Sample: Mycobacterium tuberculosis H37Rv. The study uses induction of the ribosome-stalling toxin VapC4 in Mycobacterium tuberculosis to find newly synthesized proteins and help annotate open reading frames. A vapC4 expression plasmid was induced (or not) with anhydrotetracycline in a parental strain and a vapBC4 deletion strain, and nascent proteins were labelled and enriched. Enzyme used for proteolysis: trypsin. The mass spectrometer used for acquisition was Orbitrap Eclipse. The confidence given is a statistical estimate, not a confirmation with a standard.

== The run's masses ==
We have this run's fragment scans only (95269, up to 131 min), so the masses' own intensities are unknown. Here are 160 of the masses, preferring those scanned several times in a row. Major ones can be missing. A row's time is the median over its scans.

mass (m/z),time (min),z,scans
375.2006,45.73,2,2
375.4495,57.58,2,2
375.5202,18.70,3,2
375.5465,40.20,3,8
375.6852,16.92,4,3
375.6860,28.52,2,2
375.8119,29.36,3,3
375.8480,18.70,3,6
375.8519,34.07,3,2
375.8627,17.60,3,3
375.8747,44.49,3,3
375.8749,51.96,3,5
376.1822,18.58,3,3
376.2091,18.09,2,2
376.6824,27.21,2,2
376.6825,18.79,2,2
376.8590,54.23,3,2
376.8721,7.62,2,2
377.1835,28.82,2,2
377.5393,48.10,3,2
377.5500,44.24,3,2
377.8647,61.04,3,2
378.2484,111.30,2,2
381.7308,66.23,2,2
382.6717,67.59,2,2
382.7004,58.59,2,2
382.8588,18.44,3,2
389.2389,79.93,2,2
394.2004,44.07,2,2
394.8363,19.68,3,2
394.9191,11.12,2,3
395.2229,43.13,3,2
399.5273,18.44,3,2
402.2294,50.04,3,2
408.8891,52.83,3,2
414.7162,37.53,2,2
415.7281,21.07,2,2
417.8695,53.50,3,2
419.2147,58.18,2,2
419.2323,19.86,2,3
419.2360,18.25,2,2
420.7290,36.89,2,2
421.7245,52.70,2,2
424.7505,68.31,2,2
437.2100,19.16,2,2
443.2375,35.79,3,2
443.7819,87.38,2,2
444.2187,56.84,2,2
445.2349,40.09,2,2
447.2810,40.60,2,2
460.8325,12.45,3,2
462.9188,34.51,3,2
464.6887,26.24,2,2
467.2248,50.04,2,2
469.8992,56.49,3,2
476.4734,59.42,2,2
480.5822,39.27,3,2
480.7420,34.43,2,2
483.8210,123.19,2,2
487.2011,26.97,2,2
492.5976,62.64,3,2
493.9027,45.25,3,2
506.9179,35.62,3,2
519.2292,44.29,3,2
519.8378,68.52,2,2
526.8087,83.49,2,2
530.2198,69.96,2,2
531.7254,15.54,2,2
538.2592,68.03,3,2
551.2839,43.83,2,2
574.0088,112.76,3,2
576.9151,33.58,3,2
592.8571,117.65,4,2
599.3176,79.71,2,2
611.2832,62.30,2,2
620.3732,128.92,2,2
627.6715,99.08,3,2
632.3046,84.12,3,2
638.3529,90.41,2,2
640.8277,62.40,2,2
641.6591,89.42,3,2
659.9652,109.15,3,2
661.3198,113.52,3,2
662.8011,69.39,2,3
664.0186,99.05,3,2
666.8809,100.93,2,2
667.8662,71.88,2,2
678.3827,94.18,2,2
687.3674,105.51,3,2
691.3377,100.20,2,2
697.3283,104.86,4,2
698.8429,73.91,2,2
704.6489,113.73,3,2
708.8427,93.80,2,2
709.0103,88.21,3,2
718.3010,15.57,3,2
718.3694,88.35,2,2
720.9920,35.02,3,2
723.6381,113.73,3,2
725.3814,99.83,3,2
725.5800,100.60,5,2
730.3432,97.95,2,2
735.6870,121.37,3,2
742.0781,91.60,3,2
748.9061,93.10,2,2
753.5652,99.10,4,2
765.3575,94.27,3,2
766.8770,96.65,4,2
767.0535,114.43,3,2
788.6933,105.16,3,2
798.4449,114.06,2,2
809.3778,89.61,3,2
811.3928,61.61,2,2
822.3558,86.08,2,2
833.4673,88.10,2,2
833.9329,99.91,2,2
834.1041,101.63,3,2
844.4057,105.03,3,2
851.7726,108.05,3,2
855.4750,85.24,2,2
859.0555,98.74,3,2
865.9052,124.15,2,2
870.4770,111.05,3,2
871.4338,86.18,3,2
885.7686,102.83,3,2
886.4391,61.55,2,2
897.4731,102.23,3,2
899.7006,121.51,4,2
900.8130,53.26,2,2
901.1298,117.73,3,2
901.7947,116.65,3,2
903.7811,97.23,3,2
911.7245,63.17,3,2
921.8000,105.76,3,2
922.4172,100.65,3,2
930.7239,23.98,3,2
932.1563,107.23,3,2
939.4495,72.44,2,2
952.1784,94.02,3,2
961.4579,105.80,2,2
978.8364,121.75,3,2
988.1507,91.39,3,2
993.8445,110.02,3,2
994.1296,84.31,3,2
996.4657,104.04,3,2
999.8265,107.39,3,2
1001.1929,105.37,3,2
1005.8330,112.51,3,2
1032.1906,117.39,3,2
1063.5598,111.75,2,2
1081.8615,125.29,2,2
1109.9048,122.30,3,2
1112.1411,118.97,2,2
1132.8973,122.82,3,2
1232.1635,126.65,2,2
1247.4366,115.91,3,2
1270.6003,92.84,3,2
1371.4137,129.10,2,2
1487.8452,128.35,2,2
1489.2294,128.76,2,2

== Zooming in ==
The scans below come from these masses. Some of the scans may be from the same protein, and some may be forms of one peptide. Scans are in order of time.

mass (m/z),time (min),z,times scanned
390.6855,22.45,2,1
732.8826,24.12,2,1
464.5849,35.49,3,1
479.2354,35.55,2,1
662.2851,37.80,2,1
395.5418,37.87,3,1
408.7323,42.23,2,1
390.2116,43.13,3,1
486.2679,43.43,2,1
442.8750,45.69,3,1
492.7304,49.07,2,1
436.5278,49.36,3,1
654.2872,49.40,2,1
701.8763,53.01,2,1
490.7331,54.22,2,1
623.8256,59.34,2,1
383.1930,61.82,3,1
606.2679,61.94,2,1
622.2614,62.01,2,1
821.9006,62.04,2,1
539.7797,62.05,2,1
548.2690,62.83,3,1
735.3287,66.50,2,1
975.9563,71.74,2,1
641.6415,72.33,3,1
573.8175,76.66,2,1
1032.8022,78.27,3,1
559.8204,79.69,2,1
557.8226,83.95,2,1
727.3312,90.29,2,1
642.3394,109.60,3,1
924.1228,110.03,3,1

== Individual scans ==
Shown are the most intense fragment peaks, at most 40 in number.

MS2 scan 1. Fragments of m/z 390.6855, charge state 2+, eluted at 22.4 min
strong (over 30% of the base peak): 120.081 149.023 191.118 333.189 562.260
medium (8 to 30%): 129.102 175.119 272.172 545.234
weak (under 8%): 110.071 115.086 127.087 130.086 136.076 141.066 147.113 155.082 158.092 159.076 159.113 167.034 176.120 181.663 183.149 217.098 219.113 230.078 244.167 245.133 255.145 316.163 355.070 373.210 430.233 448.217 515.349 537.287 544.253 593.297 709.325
Peaks accounted for:
175.119: y1 +R
333.189: y3 +GT
448.217: y4 +D
562.260: y5 +N
709.325: y6 +F
219.113: b2 +AF
158.092: y1-NH3
316.163: y3-NH3
544.253: y5-H2O
545.234: y5-NH3
191.118: a2
141.066: internal-GT-H2O
159.076: internal-GT
230.078: internal-ND
120.081: F immonium
176.120: y1 isotope
Assignment: AFNDGTR
Reliability: confident, 99%
From: Probable multifunctional mycocerosic acid synthase membrane-associated Mas (mas, I6Y231)

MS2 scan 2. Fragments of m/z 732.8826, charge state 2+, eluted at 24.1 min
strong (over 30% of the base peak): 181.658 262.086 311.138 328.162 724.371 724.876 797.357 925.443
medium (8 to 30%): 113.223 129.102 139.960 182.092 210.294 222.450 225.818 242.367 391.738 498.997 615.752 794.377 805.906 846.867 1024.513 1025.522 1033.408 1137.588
Peaks accounted for:
797.357: y7
925.443: y8 +K
1024.513: y9 +V
1137.588: y10 +I
328.162: b3 +QAQ
182.092: b2-H2O
311.138: b3-NH3
724.371: prec-NH3++
1025.522: y9 isotope
Assignment: QAQIVKPHDSGER
Reliability: probable, 90%
From: Probable multifunctional mycocerosic acid synthase membrane-associated Mas (mas, I6Y231)

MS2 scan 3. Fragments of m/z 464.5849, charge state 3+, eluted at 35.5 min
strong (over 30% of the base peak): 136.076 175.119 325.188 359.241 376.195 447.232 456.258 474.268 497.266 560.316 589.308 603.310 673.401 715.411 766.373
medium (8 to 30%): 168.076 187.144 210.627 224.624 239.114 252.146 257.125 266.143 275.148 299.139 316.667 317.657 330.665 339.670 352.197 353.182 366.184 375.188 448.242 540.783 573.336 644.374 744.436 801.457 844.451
Peaks accounted for:
175.119: y1 +R
589.308: y4 +EER
497.266: y8++
540.783: y9++ +S
766.373: y6-NH3
187.144: a2
Assignment: LTPSPLGHEERR
Reliability: probable, 90%
From: Probable multifunctional mycocerosic acid synthase membrane-associated Mas (mas, I6Y231)
Probably co-isolated: RPGHTEAAVDLAR/3 at m/z 464.92, with y3 359.241, b4 448.242, y4 474.268, y5 573.336, y6 644.374, y7 715.411, y8 844.451

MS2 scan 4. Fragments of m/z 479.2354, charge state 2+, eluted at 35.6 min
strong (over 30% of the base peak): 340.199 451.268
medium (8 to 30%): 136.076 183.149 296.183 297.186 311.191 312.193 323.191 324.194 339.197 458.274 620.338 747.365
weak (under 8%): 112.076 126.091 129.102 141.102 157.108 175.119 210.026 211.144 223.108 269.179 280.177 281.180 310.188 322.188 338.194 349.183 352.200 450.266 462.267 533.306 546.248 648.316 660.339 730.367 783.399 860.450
Peaks accounted for:
175.119: y1 +R
349.183: y3 +SS
462.267: y4 +L
533.306: y5 +A
620.338: y6 +S
783.399: y7 +Y
157.108: y1-H2O
136.076: Y immonium
Assignment: SSYSALSSR
Reliability: probable, 90%
From: dTDP-4-dehydrorhamnose reductase (rmlD, P9WH09)

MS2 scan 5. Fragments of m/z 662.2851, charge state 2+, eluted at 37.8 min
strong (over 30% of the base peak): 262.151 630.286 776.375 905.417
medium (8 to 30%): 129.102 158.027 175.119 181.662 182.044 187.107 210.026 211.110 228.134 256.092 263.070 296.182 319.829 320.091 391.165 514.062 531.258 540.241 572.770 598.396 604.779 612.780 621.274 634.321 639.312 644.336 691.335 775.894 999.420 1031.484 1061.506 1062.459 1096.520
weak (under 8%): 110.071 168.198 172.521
Peaks accounted for:
175.119: y1 +R
262.151: y2 +S
540.241: y4 +YD
639.312: y5 +V
776.375: y6 +H
905.417: y7 +E
1061.506: y9 +GV
531.258: y9++
604.779: y10++ +M(+15.99)
263.070: b2 +DM(+15.99)
320.091: b3 +G
572.770: y10-CH4SO++
256.092: b3-CH4SO
630.286: prec-CH4SO++
110.071: H immonium
Assignment: DM(+15.99)GVEHVYDSR
Reliability: confident, 99%
From: Probable multifunctional mycocerosic acid synthase membrane-associated Mas (mas, I6Y231)

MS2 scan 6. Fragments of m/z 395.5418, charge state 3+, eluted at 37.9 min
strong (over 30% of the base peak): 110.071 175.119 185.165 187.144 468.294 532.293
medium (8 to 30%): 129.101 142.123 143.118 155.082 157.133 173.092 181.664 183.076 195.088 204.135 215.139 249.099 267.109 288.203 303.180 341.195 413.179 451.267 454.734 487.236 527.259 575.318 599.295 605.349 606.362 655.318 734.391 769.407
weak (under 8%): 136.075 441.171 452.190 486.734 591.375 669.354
Peaks accounted for:
175.119: y1 +R
288.203: y2 +L
532.293: y4 +PM(+15.99)
669.354: y5 +H
486.734: y8++ +SSE
468.294: y4-CH4SO
605.349: y5-CH4SO
454.734: y8-CH4SO++
185.165: a2
441.171: internal-SSEH
110.071: H immonium
487.236: y8++ isotope
Assignment: VISSEHPM(+15.99)LR
Reliability: confident, 99%
From: Probable multifunctional mycocerosic acid synthase membrane-associated Mas (mas, I6Y231)

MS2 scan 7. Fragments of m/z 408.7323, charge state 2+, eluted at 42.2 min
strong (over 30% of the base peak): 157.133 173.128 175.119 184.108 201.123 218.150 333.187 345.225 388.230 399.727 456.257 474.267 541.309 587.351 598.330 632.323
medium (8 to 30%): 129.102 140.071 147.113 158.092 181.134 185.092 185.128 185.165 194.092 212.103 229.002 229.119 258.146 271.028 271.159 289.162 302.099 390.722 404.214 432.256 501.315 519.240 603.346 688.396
Peaks accounted for:
175.119: y1 +R
345.225: y3 +GL
474.267: y4 +E
587.351: y5 +I
688.396: y6 +T
158.092: y1-NH3
456.257: y4-H2O
212.103: b2-H2O
399.727: prec-H2O++
Assignment: QTIEGLR
Reliability: confident, 99%
From: Probable multifunctional mycocerosic acid synthase membrane-associated Mas (mas, I6Y231)

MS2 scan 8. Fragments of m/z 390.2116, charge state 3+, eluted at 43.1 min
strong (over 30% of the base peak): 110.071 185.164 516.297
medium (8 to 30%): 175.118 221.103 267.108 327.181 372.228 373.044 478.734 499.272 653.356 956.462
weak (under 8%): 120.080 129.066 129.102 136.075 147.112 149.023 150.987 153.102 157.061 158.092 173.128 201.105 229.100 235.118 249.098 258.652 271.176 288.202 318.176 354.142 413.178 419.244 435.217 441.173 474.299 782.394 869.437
Compared with scan 6, this peptide measures about 15.99 Da lighter. Shared peaks include that scan's y1 and y2. Shifted by that mass, divided by the ion's charge: that scan's y4 to 516.297, y5 to 653.356, y8++ to 478.734.
Peaks accounted for:
175.118: y1 +R
288.202: y2 +L
419.244: y3 +M
516.297: y4 +P
258.652: y4++
653.356: y5 +H
327.181: y5++
782.394: y6 +E
869.437: y7 +S
435.217: y7++
956.462: y8 +S
478.734: y8++
158.092: y1-NH3
271.176: y2-NH3
499.272: y4-NH3
185.164: a2
201.105: internal-PM-CO
229.100: internal-PM
235.118: internal-HP
249.098: internal-EH-H2O
267.108: internal-EH
354.142: internal-SEH
441.173: internal-SSEH
110.071: H immonium
Assignment: VISSEHPMLR
Reliability: confident, 99%
From: Probable multifunctional mycocerosic acid synthase membrane-associated Mas (mas, I6Y231)

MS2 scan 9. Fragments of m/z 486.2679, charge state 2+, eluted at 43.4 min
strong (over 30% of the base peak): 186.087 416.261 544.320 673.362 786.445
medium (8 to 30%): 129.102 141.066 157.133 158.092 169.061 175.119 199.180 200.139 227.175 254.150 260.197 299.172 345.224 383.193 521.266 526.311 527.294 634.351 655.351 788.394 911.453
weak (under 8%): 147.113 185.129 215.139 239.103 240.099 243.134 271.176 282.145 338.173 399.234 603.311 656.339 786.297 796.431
Peaks accounted for:
175.119: y1 +R
345.224: y3 +GL
416.261: y4 +A
544.320: y5 +Q
673.362: y6 +E
786.445: y7 +L
186.087: b2 +AN
299.172: b3 +L
399.234: y4-NH3
527.294: y5-NH3
655.351: y6-H2O
656.339: y6-NH3
169.061: b2-NH3
282.145: b3-NH3
158.092: a2
271.176: a3
215.139: internal-LE-CO
243.134: internal-LE
Assignment: ANLEQAGLR
Reliability: confident, 99%
From: Probable multifunctional mycocerosic acid synthase membrane-associated Mas (mas, I6Y231)

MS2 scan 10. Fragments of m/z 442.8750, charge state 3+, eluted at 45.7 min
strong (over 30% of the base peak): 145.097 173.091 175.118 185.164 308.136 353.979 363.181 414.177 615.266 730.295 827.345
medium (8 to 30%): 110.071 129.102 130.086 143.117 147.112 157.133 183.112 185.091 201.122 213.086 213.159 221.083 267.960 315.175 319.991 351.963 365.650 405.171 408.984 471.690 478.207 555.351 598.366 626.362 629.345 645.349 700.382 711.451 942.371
Peaks accounted for:
175.118: y1 +R
363.181: y3 +GM
478.207: y4 +D
615.266: y5 +H
308.136: y5++
730.295: y6 +D
365.650: y6++
827.345: y7 +P
414.177: y7++
942.371: y8 +D
471.690: y8++
173.091: b2 +TA
405.171: y7-H2O++
145.097: a2
185.091: internal-DP-CO
185.164: internal-VL-CO
213.086: internal-DP
213.159: internal-VL
110.071: H immonium
Assignment: TAVLDPDHDGMR
Reliability: confident, 99%
From: Probable multifunctional mycocerosic acid synthase membrane-associated Mas (mas, I6Y231)

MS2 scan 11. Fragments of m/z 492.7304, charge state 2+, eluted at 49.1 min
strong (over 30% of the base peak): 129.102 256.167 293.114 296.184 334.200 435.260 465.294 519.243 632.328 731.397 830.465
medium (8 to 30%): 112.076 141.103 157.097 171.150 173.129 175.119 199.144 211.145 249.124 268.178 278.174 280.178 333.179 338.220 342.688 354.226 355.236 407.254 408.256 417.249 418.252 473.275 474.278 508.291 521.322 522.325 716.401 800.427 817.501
Peaks accounted for:
175.119: y1 +R
508.291: y4 +YVA
Assignment: NGDW(+3.99)YVAR
Reliability: unlikely, 30%
From: Probable multifunctional mycocerosic acid synthase membrane-associated Mas (mas, I6Y231), if the peptide is right

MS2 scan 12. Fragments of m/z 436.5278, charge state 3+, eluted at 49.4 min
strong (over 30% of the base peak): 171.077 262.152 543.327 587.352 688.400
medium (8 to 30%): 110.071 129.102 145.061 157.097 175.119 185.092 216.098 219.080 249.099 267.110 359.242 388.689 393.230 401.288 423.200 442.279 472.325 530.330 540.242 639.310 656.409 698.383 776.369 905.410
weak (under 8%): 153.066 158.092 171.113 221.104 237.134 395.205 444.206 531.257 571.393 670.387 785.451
Against scan 5, this peptide measures about 15.99 Da lighter. Recurring here: scan 5's y1, y2, y4, y5, y6, y7 and y9++.
Peaks accounted for:
175.119: y1 +R
262.152: y2 +S
540.242: y4 +YD
639.310: y5 +V
776.369: y6 +H
388.689: y6++
905.410: y7 +E
531.257: y9++ +GV
158.092: y1-NH3
444.206: y7-H2O++
219.080: a2
423.200: internal-GVEH
110.071: H immonium
Assignment: DMGVEHVYDSR
Reliability: confident, 99%
From: Probable multifunctional mycocerosic acid synthase membrane-associated Mas (mas, I6Y231)
Probably co-isolated: SPTGELLR/2 at m/z 436.75, with b2 185.092, y3 401.288, y4 530.330, y5 587.352, y6 688.400, y7 785.451

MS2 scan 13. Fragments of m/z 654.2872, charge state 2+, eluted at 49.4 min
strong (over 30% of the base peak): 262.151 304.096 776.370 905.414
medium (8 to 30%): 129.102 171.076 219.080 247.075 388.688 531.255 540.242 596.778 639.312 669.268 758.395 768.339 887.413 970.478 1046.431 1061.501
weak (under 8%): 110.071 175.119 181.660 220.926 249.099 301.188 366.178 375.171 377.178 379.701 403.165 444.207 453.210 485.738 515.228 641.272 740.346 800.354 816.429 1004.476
Same neutral mass as scan 12, at another charge and at about the same time. Shared peaks include that scan's y1, y2, y4, y5, y6, y6++, y7 and y9++.
Peaks accounted for:
175.119: y1 +R
262.151: y2 +S
377.178: y3 +D
540.242: y4 +Y
639.312: y5 +V
776.370: y6 +H
388.688: y6++
905.414: y7 +E
453.210: y7++
1004.476: y8 +V
1061.501: y9 +G
531.255: y9++
596.778: y10++ +M
247.075: b2 +DM
304.096: b3 +G
403.165: b4 +V
669.268: b6 +EH
768.339: b7 +V
1046.431: b9 +YD
444.207: y7-H2O++
219.080: a2
375.171: a4
641.272: a6
366.178: internal-VEH
515.228: internal-HVYD
110.071: H immonium
Assignment: DMGVEHVYDSR
Reliability: confident, 99%
From: Probable multifunctional mycocerosic acid synthase membrane-associated Mas (mas, I6Y231)

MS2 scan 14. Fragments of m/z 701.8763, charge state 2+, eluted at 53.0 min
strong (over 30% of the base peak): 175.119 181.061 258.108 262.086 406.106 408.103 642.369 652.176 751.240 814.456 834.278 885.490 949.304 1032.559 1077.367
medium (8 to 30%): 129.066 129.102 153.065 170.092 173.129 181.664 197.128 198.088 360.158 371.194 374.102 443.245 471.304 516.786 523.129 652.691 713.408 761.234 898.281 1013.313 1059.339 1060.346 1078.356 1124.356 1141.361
Peaks accounted for:
175.119: y1 +R
471.304: y4 +PAK
642.369: y6 +GN
713.408: y7 +A
814.456: y8 +T
885.490: y9 +A
443.245: y9++
1032.559: y10 +F
516.786: y10++
129.066: b2 +GA
258.108: b3 +E
371.194: b4 +I
Assignment: GAEIFATAGNPAKR
Reliability: confident, 99%
From: Probable multifunctional mycocerosic acid synthase membrane-associated Mas (mas, I6Y231)

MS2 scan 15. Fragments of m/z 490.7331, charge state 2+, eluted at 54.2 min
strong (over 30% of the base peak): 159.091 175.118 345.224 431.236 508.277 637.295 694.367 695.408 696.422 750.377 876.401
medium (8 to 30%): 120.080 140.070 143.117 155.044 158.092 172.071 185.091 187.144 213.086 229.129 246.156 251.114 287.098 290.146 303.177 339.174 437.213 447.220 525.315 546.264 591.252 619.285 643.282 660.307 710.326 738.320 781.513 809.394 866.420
Peaks accounted for:
175.118: y1 +R
246.156: y2 +A
345.224: y3 +V
694.367: y5 +WY
809.394: y6 +D
866.420: y7 +G
172.071: b2 +NG
287.098: b3 +D
158.092: y1-NH3
229.129: y2-NH3
339.174: y5-NH3++
155.044: b2-NH3
159.091: W immonium
Assignment: NGDWYVAR
Reliability: confident, 99%
From: Probable multifunctional mycocerosic acid synthase membrane-associated Mas (mas, I6Y231)
Probably co-isolated: TGRPLIGINDGAGAR/3 at m/z 489.94, with y3 303.177, y5 431.236, b5 525.315, y6 546.264, y7 660.307

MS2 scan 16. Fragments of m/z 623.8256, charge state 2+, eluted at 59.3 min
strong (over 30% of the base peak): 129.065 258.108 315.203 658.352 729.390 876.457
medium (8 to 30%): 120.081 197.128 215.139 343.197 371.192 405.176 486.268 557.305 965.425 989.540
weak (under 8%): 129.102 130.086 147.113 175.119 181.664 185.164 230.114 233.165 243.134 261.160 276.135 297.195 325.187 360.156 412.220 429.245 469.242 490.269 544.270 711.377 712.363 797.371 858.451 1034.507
Against scan 14, the neutral mass is about 156.10 Da lighter. Shared peaks include scan 14's b2, b3 and b4. Shifted by that mass: that scan's y4 to 315.203 (y3 here), y6 to 486.268 (y5 here), y7 to 557.305 (y6 here), y8 to 658.352 (y7 here), y9 to 729.390 (y8 here).
Peaks accounted for:
147.113: y1 +K
315.203: y3 +PA
429.245: y4 +N
486.268: y5 +G
557.305: y6 +A
658.352: y7 +T
729.390: y8 +A
876.457: y9 +F
989.540: y10 +I
129.065: b2 +GA
258.108: b3 +E
371.192: b4 +I
129.102: y1-H2O
130.086: y1-NH3
297.195: y3-H2O
412.220: y4-NH3
469.242: y5-NH3
711.377: y8-H2O
712.363: y8-NH3
858.451: y9-H2O
230.114: a3
343.197: a4
215.139: internal-EI-CO
233.165: internal-IF-CO
243.134: internal-EI
261.160: internal-IF
120.081: F immonium
Assignment: GAEIFATAGNPAK
Reliability: confident, 99%
From: Probable multifunctional mycocerosic acid synthase membrane-associated Mas (mas, I6Y231)

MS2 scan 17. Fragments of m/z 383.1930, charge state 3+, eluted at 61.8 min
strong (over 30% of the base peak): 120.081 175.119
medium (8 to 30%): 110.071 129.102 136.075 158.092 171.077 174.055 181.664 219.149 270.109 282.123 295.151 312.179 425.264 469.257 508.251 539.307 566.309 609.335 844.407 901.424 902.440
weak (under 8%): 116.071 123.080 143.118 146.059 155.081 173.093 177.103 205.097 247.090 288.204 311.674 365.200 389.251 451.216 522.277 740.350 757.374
Peaks accounted for:
175.119: y1 +R
312.179: y2 +H
425.264: y3 +L
539.307: y4 +N
757.374: y5 +W(+31.99)
844.407: y6 +S
901.424: y7 +G
451.216: y7++
158.092: y1-NH3
295.151: y2-NH3
522.277: y4-NH3
740.350: y5-NH3
219.149: a2
177.103: internal-FG-CO
205.097: internal-FG
110.071: H immonium
120.081: F immonium
Assignment: VFGSW(+31.99)NLHR
Reliability: probable, 90%
From: Probable multifunctional mycocerosic acid synthase membrane-associated Mas (mas, I6Y231)

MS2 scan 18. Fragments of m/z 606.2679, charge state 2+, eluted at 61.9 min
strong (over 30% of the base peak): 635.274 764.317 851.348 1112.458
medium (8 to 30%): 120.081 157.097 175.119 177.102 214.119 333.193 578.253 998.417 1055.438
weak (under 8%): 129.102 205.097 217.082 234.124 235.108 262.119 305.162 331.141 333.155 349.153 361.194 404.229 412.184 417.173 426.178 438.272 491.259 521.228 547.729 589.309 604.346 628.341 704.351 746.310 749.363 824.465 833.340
Peaks accounted for:
175.119: y1 +R
521.228: y3 +C(+57.02)W
578.253: y4 +G
635.274: y5 +G
764.317: y6 +E
426.178: y7++ +S
998.417: y8 +F
1055.438: y9 +G
1112.458: y10 +G
157.097: b2 +VG
214.119: b3 +G
746.310: y6-H2O
417.173: y7-H2O++
547.729: y10-H2O++
129.102: a2
177.102: internal-GF-CO
205.097: internal-GF
217.082: internal-SE
235.108: internal-FS
262.119: internal-GGF
349.153: internal-GGFS
120.081: F immonium
Assignment: VGGFSEGGC(+57.02)WR
Reliability: confident, 99%
From: Probable multifunctional mycocerosic acid synthase membrane-associated Mas (mas, I6Y231)

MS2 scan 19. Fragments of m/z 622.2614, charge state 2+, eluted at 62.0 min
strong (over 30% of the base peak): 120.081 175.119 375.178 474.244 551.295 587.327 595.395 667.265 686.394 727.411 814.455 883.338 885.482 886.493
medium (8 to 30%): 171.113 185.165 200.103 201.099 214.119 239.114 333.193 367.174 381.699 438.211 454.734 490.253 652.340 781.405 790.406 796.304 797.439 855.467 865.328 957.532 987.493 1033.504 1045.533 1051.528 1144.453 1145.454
Relative to scan 18, this peptide measures about 31.99 Da heavier. Recurring here: that scan's b3 and y1. Shifted by that mass: that scan's y5 to 667.265, y6 to 796.304, y10 to 1144.453.
Peaks accounted for:
175.119: y1 +R
667.265: y5
796.304: y6 +E
883.338: y7 +S
1144.453: y10 +GGF
214.119: b3 +VGG
375.178: y2-H2O
865.328: y7-H2O
120.081: F immonium
1145.454: y10 isotope
Assignment: VGGFSEGGC(+57.02)W(+31.99)R
Reliability: probable, 85%
From: Probable multifunctional mycocerosic acid synthase membrane-associated Mas (mas, I6Y231)

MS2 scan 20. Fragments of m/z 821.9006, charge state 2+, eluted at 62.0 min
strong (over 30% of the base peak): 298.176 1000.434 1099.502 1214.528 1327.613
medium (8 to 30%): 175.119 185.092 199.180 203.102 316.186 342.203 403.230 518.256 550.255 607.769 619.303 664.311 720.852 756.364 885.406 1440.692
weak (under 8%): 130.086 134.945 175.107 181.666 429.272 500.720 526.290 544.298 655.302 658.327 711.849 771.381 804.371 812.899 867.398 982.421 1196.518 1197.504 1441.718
Peaks accounted for:
175.119: y1 +R
403.230: y3 +VE
518.256: y4 +D
619.303: y5 +T
756.364: y6 +H
885.406: y7 +E
1000.434: y8 +D
500.720: y8++
1099.502: y9 +V
550.255: y9++
1214.528: y10 +D
607.769: y10++
1327.613: y11 +I
664.311: y11++
1440.692: y12 +L
720.852: y12++
771.381: y13++ +T
203.102: b2 +TT
316.186: b3 +L
429.272: b4 +I
544.298: b5 +D
867.398: y7-H2O
982.421: y8-H2O
1196.518: y10-H2O
1197.504: y10-NH3
655.302: y11-H2O++
711.849: y12-H2O++
185.092: b2-H2O
298.176: b3-H2O
526.290: b5-H2O
175.107: a2
812.899: prec-H2O++
342.203: internal-LID
Assignment: TTLIDVDEHTDVER
Reliability: confident, 99%
From: Probable multifunctional mycocerosic acid synthase membrane-associated Mas (mas, I6Y231)

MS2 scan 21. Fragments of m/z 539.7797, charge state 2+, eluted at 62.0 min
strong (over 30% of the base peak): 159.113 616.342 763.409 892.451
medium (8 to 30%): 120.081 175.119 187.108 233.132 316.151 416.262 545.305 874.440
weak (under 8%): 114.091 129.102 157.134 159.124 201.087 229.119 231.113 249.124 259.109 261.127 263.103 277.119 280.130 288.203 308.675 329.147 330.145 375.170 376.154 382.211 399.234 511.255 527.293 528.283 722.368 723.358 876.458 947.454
Peaks accounted for:
175.119: y1 +R
288.203: y2 +I
416.262: y3 +Q
545.305: y4 +E
616.342: y5 +A
308.675: y5++
763.409: y6 +F
382.211: y6++
892.451: y7 +E
187.108: b2 +SV
316.151: b3 +E
399.234: y3-NH3
527.293: y4-H2O
528.283: y4-NH3
874.440: y7-H2O
159.113: a2
201.087: internal-AE
229.119: internal-VE
249.124: internal-EF-CO
259.109: internal-EF-H2O
277.119: internal-EF
329.147: internal-AEQ
120.081: F immonium
Assignment: SVEFAEQIR
Reliability: confident, 99%
From: Probable multifunctional mycocerosic acid synthase membrane-associated Mas (mas, I6Y231)

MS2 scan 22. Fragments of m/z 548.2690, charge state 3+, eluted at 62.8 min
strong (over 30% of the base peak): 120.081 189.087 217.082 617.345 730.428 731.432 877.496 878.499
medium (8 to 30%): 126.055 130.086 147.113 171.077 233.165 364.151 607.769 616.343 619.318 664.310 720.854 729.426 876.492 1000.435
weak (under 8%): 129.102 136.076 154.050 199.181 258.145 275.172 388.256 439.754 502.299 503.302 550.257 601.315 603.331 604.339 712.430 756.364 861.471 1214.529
The same neutral mass as scan 20, in a different charge state. Shared peaks include scan 20's y6, y8, y9++, y10, y10++, y11++ and y12++.
Peaks accounted for:
756.364: y6
1000.435: y8 +DE
550.257: y9++ +V
1214.529: y10 +D
607.769: y10++
664.310: y11++ +I
720.854: y12++ +L
Assignment: TTLIDVDEHTDVER
Reliability: probable, 90%
From: Probable multifunctional mycocerosic acid synthase membrane-associated Mas (mas, I6Y231)
Probably co-isolated: SEFLNNLQK/2 at m/z 546.79, with y1 147.113, b2 217.082, y2 275.172, b3 364.151, y3 388.256, y4 502.299, y5 616.343, y6 729.426, y7 876.492

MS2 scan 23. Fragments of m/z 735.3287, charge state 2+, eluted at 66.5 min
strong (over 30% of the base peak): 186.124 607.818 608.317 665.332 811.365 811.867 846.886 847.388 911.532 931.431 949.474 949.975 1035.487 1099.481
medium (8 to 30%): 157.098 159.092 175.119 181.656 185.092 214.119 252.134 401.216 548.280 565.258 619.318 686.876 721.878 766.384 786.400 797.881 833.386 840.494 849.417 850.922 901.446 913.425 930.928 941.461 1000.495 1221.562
Peaks accounted for:
175.119: y1 +R
548.280: y5
619.318: y6 +A
766.384: y7 +F
913.425: y8 +M(+15.99)
1099.481: y10 +GE
185.092: b2 +SP
849.417: y8-CH4SO
1035.487: y10-CH4SO
1221.562: y11-CH4SO
157.098: a2
159.092: W immonium
Assignment: SPWGEM(+15.99)FASTGQR
Reliability: confident, 99%
From: Probable multifunctional mycocerosic acid synthase membrane-associated Mas (mas, I6Y231)

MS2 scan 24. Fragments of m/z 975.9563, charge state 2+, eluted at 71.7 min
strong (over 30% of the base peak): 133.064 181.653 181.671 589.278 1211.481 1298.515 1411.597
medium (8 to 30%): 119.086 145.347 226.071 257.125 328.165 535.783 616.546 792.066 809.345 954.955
Peaks accounted for:
809.345: y6
1211.481: y10
1298.515: y11 +S
1411.597: y12 +L
257.125: internal-QQ
Assignment: VAQQLLSGSEEDETAW(+31.99)R
Reliability: unlikely, 35%
From: Probable multifunctional mycocerosic acid synthase membrane-associated Mas (mas, I6Y231), if the peptide is right

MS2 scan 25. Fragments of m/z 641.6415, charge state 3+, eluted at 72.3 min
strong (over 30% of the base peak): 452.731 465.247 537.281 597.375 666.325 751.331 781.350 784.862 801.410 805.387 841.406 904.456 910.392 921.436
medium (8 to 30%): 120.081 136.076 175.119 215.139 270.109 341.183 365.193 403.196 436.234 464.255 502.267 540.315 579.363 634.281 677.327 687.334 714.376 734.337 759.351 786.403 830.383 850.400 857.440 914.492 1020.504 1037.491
Peaks accounted for:
175.119: y1 +R
365.193: y2 +W(+3.99)
436.234: y3 +A
537.281: y4 +T
666.325: y5 +E
781.350: y6 +D
910.392: y7 +E
540.315: b5
Assignment: VAQQLLSGSEEDETAW(+3.99)R
Reliability: probable, 90%
From: Probable multifunctional mycocerosic acid synthase membrane-associated Mas (mas, I6Y231)

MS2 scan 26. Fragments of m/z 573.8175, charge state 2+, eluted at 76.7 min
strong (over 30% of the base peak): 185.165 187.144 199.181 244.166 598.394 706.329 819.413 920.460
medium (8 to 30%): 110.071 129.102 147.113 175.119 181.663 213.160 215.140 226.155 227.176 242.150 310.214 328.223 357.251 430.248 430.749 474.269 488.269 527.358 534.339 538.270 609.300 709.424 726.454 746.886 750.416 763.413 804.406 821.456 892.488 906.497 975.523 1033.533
Peaks accounted for:
175.119: y1 +R
706.329: y5
819.413: y6 +L
920.460: y7 +T
227.176: b2 +LL
328.223: b3 +T
310.214: b3-H2O
199.181: a2
Assignment: LLTLGW(+31.99)QQR
Reliability: probable, 85%
From: Probable multifunctional mycocerosic acid synthase membrane-associated Mas (mas, I6Y231)

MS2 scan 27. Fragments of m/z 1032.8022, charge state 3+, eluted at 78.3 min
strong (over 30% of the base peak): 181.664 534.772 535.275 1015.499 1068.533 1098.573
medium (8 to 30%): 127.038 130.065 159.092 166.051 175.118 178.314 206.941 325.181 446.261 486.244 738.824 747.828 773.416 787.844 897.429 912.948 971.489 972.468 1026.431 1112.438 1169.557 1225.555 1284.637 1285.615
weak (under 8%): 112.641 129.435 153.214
Peaks accounted for:
446.261: y4
971.489: y9
486.244: y9++
1068.533: y10 +P
534.772: y10++
1169.557: y11 +T
1112.438: b11
159.092: W immonium
535.275: y10++ isotope
Assignment: SHGPQGTEC(+57.02)ASLSWSVQDTPPNDQAGLEK
Reliability: possible, 60%
From: Probable multifunctional mycocerosic acid synthase membrane-associated Mas (mas, I6Y231), if the peptide is right

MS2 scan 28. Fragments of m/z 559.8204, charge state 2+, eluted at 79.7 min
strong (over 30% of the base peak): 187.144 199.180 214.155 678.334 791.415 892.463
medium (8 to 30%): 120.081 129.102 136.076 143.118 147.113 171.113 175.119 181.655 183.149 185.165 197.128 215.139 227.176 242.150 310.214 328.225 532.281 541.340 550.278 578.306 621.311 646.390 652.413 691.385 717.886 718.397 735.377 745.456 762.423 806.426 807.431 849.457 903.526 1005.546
Compared with scan 26, the neutral mass is about 27.99 Da lighter. Shared peaks include that scan's b2, b3 and y1. Moved by the same mass: that scan's y5 to 678.334, y6 to 791.415, y7 to 892.463.
Peaks accounted for:
175.119: y1 +R
621.311: y4 +W(+3.99)QQ
678.334: y5 +G
791.415: y6 +L
892.463: y7 +T
1005.546: y8 +L
227.176: b2 +LL
328.225: b3 +T
310.214: b3-H2O
199.180: a2
143.118: internal-LG-CO
171.113: internal-LG
187.144: internal-LT-CO
197.128: internal-LT-H2O
215.139: internal-LT
Assignment: LLTLGW(+3.99)QQR
Reliability: probable, 85%
From: Probable multifunctional mycocerosic acid synthase membrane-associated Mas (mas, I6Y231)

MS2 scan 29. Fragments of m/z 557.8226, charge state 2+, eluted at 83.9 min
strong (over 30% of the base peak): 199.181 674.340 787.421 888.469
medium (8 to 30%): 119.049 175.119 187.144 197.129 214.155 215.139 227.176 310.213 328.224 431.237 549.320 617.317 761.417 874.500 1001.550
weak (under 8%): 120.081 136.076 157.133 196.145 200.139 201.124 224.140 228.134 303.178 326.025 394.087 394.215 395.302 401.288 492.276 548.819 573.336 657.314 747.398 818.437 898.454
Against scan 28, this peptide measures about 4.00 Da lighter. Recurring here: that scan's b2, b3 and y1. Moved by the same mass: that scan's y4 to 617.317, y5 to 674.340, y6 to 787.421, y7 to 888.469, y8 to 1001.550.
Peaks accounted for:
175.119: y1 +R
303.178: y2 +Q
431.237: y3 +Q
617.317: y4 +W
674.340: y5 +G
787.421: y6 +L
394.215: y6++
888.469: y7 +T
1001.550: y8 +L
227.176: b2 +LL
328.224: b3 +T
657.314: y5-NH3
492.276: y8-H2O++
310.213: b3-H2O
199.181: a2
548.819: prec-H2O++
187.144: internal-LT-CO
197.129: internal-LT-H2O
215.139: internal-LT
Assignment: LLTLGWQQR
Reliability: confident, 99%
From: Probable multifunctional mycocerosic acid synthase membrane-associated Mas (mas, I6Y231)
Probably co-isolated: QILSTGDLLR/2 at m/z 558.32, with y3 401.288, y5 573.336, y7 761.417, y8 874.500

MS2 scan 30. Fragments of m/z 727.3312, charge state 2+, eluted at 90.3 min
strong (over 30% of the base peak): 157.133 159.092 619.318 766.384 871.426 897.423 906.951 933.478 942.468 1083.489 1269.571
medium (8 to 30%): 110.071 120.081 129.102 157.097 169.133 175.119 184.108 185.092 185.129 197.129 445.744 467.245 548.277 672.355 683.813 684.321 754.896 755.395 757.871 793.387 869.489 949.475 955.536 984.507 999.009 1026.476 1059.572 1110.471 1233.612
Compared with scan 23, this peptide measures about 16.00 Da lighter. The peaks in common include scan 23's b2, y1, y5, y6 and y7. Moved by the same mass: that scan's y8 to 897.423, y10 to 1083.489.
Peaks accounted for:
175.119: y1 +R
548.277: y5
619.318: y6 +A
766.384: y7 +F
897.423: y8 +M
1026.476: y9 +E
1083.489: y10 +G
1269.571: y11 +W
683.813: y12++ +P
185.092: b2 +SP
157.097: a2
120.081: F immonium
159.092: W immonium
684.321: y12++ isotope
Assignment: SPWGEMFASTGQR
Reliability: confident, 99%
From: Probable multifunctional mycocerosic acid synthase membrane-associated Mas (mas, I6Y231)

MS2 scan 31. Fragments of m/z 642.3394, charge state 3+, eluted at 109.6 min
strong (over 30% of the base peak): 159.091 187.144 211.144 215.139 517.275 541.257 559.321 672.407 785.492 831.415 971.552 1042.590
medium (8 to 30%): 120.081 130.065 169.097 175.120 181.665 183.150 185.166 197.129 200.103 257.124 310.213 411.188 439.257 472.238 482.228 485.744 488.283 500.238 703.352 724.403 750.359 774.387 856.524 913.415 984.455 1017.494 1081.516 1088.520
Peaks accounted for:
175.120: y1 +R
517.275: y5
703.352: y6 +W
774.387: y7 +A
831.415: y8 +G
1017.494: y9 +W
1088.520: y10 +A
200.103: b2 +AQ
257.124: b3 +G
724.403: b8
500.238: y5-NH3
310.213: internal-LPV
159.091: W immonium
Assignment: AQGLPVSAIAWGAWGEVGR
Reliability: confident, 99%
From: Probable multifunctional mycocerosic acid synthase membrane-associated Mas (mas, I6Y231)

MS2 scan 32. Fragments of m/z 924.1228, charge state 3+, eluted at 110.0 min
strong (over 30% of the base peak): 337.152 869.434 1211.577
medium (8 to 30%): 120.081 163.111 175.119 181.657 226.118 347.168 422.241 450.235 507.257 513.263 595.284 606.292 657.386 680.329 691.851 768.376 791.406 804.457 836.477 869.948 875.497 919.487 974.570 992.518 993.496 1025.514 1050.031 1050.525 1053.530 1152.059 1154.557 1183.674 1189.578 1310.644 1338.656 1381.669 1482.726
Peaks accounted for:
175.119: y1 +R
347.168: y3 +GD
768.376: y7
1025.514: y10 +GVT
513.263: y10++
1154.557: y11 +E
1211.577: y12 +G
606.292: y12++
1310.644: y13 +V
1482.726: y15 +TA
791.406: y16++ +V
992.518: y20++
1050.031: y21++ +D
1152.059: y23++ +GM(+15.99)
337.152: b3-H2O
450.235: b4-H2O
507.257: b5-H2O
226.118: internal-PQ
120.081: F immonium
1050.525: y21++ isotope
Assignment: EPQLGM(+15.99)DFVGVVTAVGEGVTGHQVGDR
Reliability: confident, 99%
From: Probable multifunctional mycocerosic acid synthase membrane-associated Mas (mas, I6Y231)

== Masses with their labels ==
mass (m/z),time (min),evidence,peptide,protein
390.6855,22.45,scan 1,AFNDGTR,mas
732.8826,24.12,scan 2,QAQIVKPHDSGER,mas
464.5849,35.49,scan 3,LTPSPLGHEERR,mas
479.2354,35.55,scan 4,SSYSALSSR,rmlD
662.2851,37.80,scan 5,DM(+15.99)GVEHVYDSR,mas
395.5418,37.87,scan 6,VISSEHPM(+15.99)LR,mas
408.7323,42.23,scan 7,QTIEGLR,mas
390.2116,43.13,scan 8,VISSEHPMLR,mas
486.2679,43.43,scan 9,ANLEQAGLR,mas
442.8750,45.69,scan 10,TAVLDPDHDGMR,mas
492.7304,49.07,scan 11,NGDW(+3.99)YVAR (only a guess),"mas, if the peptide is right"
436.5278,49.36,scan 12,DMGVEHVYDSR,mas
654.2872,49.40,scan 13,DMGVEHVYDSR,mas
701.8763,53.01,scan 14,GAEIFATAGNPAKR,mas
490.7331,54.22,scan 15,NGDWYVAR,mas
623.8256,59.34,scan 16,GAEIFATAGNPAK,mas
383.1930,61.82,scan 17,VFGSW(+31.99)NLHR,mas
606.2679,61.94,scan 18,VGGFSEGGC(+57.02)WR,mas
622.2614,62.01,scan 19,VGGFSEGGC(+57.02)W(+31.99)R,mas
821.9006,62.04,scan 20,TTLIDVDEHTDVER,mas
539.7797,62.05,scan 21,SVEFAEQIR,mas
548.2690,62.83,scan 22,TTLIDVDEHTDVER,mas
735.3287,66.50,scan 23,SPWGEM(+15.99)FASTGQR,mas
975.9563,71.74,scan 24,VAQQLLSGSEEDETAW(+31.99)R (only a guess),"mas, if the peptide is right"
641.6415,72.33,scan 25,VAQQLLSGSEEDETAW(+3.99)R,mas
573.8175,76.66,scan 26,LLTLGW(+31.99)QQR,mas
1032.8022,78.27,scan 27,SHGPQGTEC(+57.02)ASLSWSVQDTPPNDQAGLEK (uncertain),"mas, if the peptide is right"
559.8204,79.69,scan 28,LLTLGW(+3.99)QQR,mas
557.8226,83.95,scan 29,LLTLGWQQR,mas
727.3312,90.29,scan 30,SPWGEMFASTGQR,mas
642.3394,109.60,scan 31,AQGLPVSAIAWGAWGEVGR,mas
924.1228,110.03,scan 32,EPQLGM(+15.99)DFVGVVTAVGEGVTGHQVGDR,mas

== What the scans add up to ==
- Scans 1, 2, 3, 5, 6, 7, 8, 9, 10, 12, 13, 14, 15, 16, 17, 18, 19, 20, 21, 22, 23, 25, 26, 28, 29, 30, 31 and 32: 20 peptides of Probable multifunctional mycocerosic acid synthase membrane-associated Mas (mas, I6Y231). These scans cover residues 1142-1148, 1190-1198, 1324-1345, 1350-1422, 1477-1514, 1583-1596, 1601-1620, 1806-1812, 1876-1884, 1928-1946 and 1996-2008 of its 2111 residues. Scans 11, 24 and 27 may belong here too.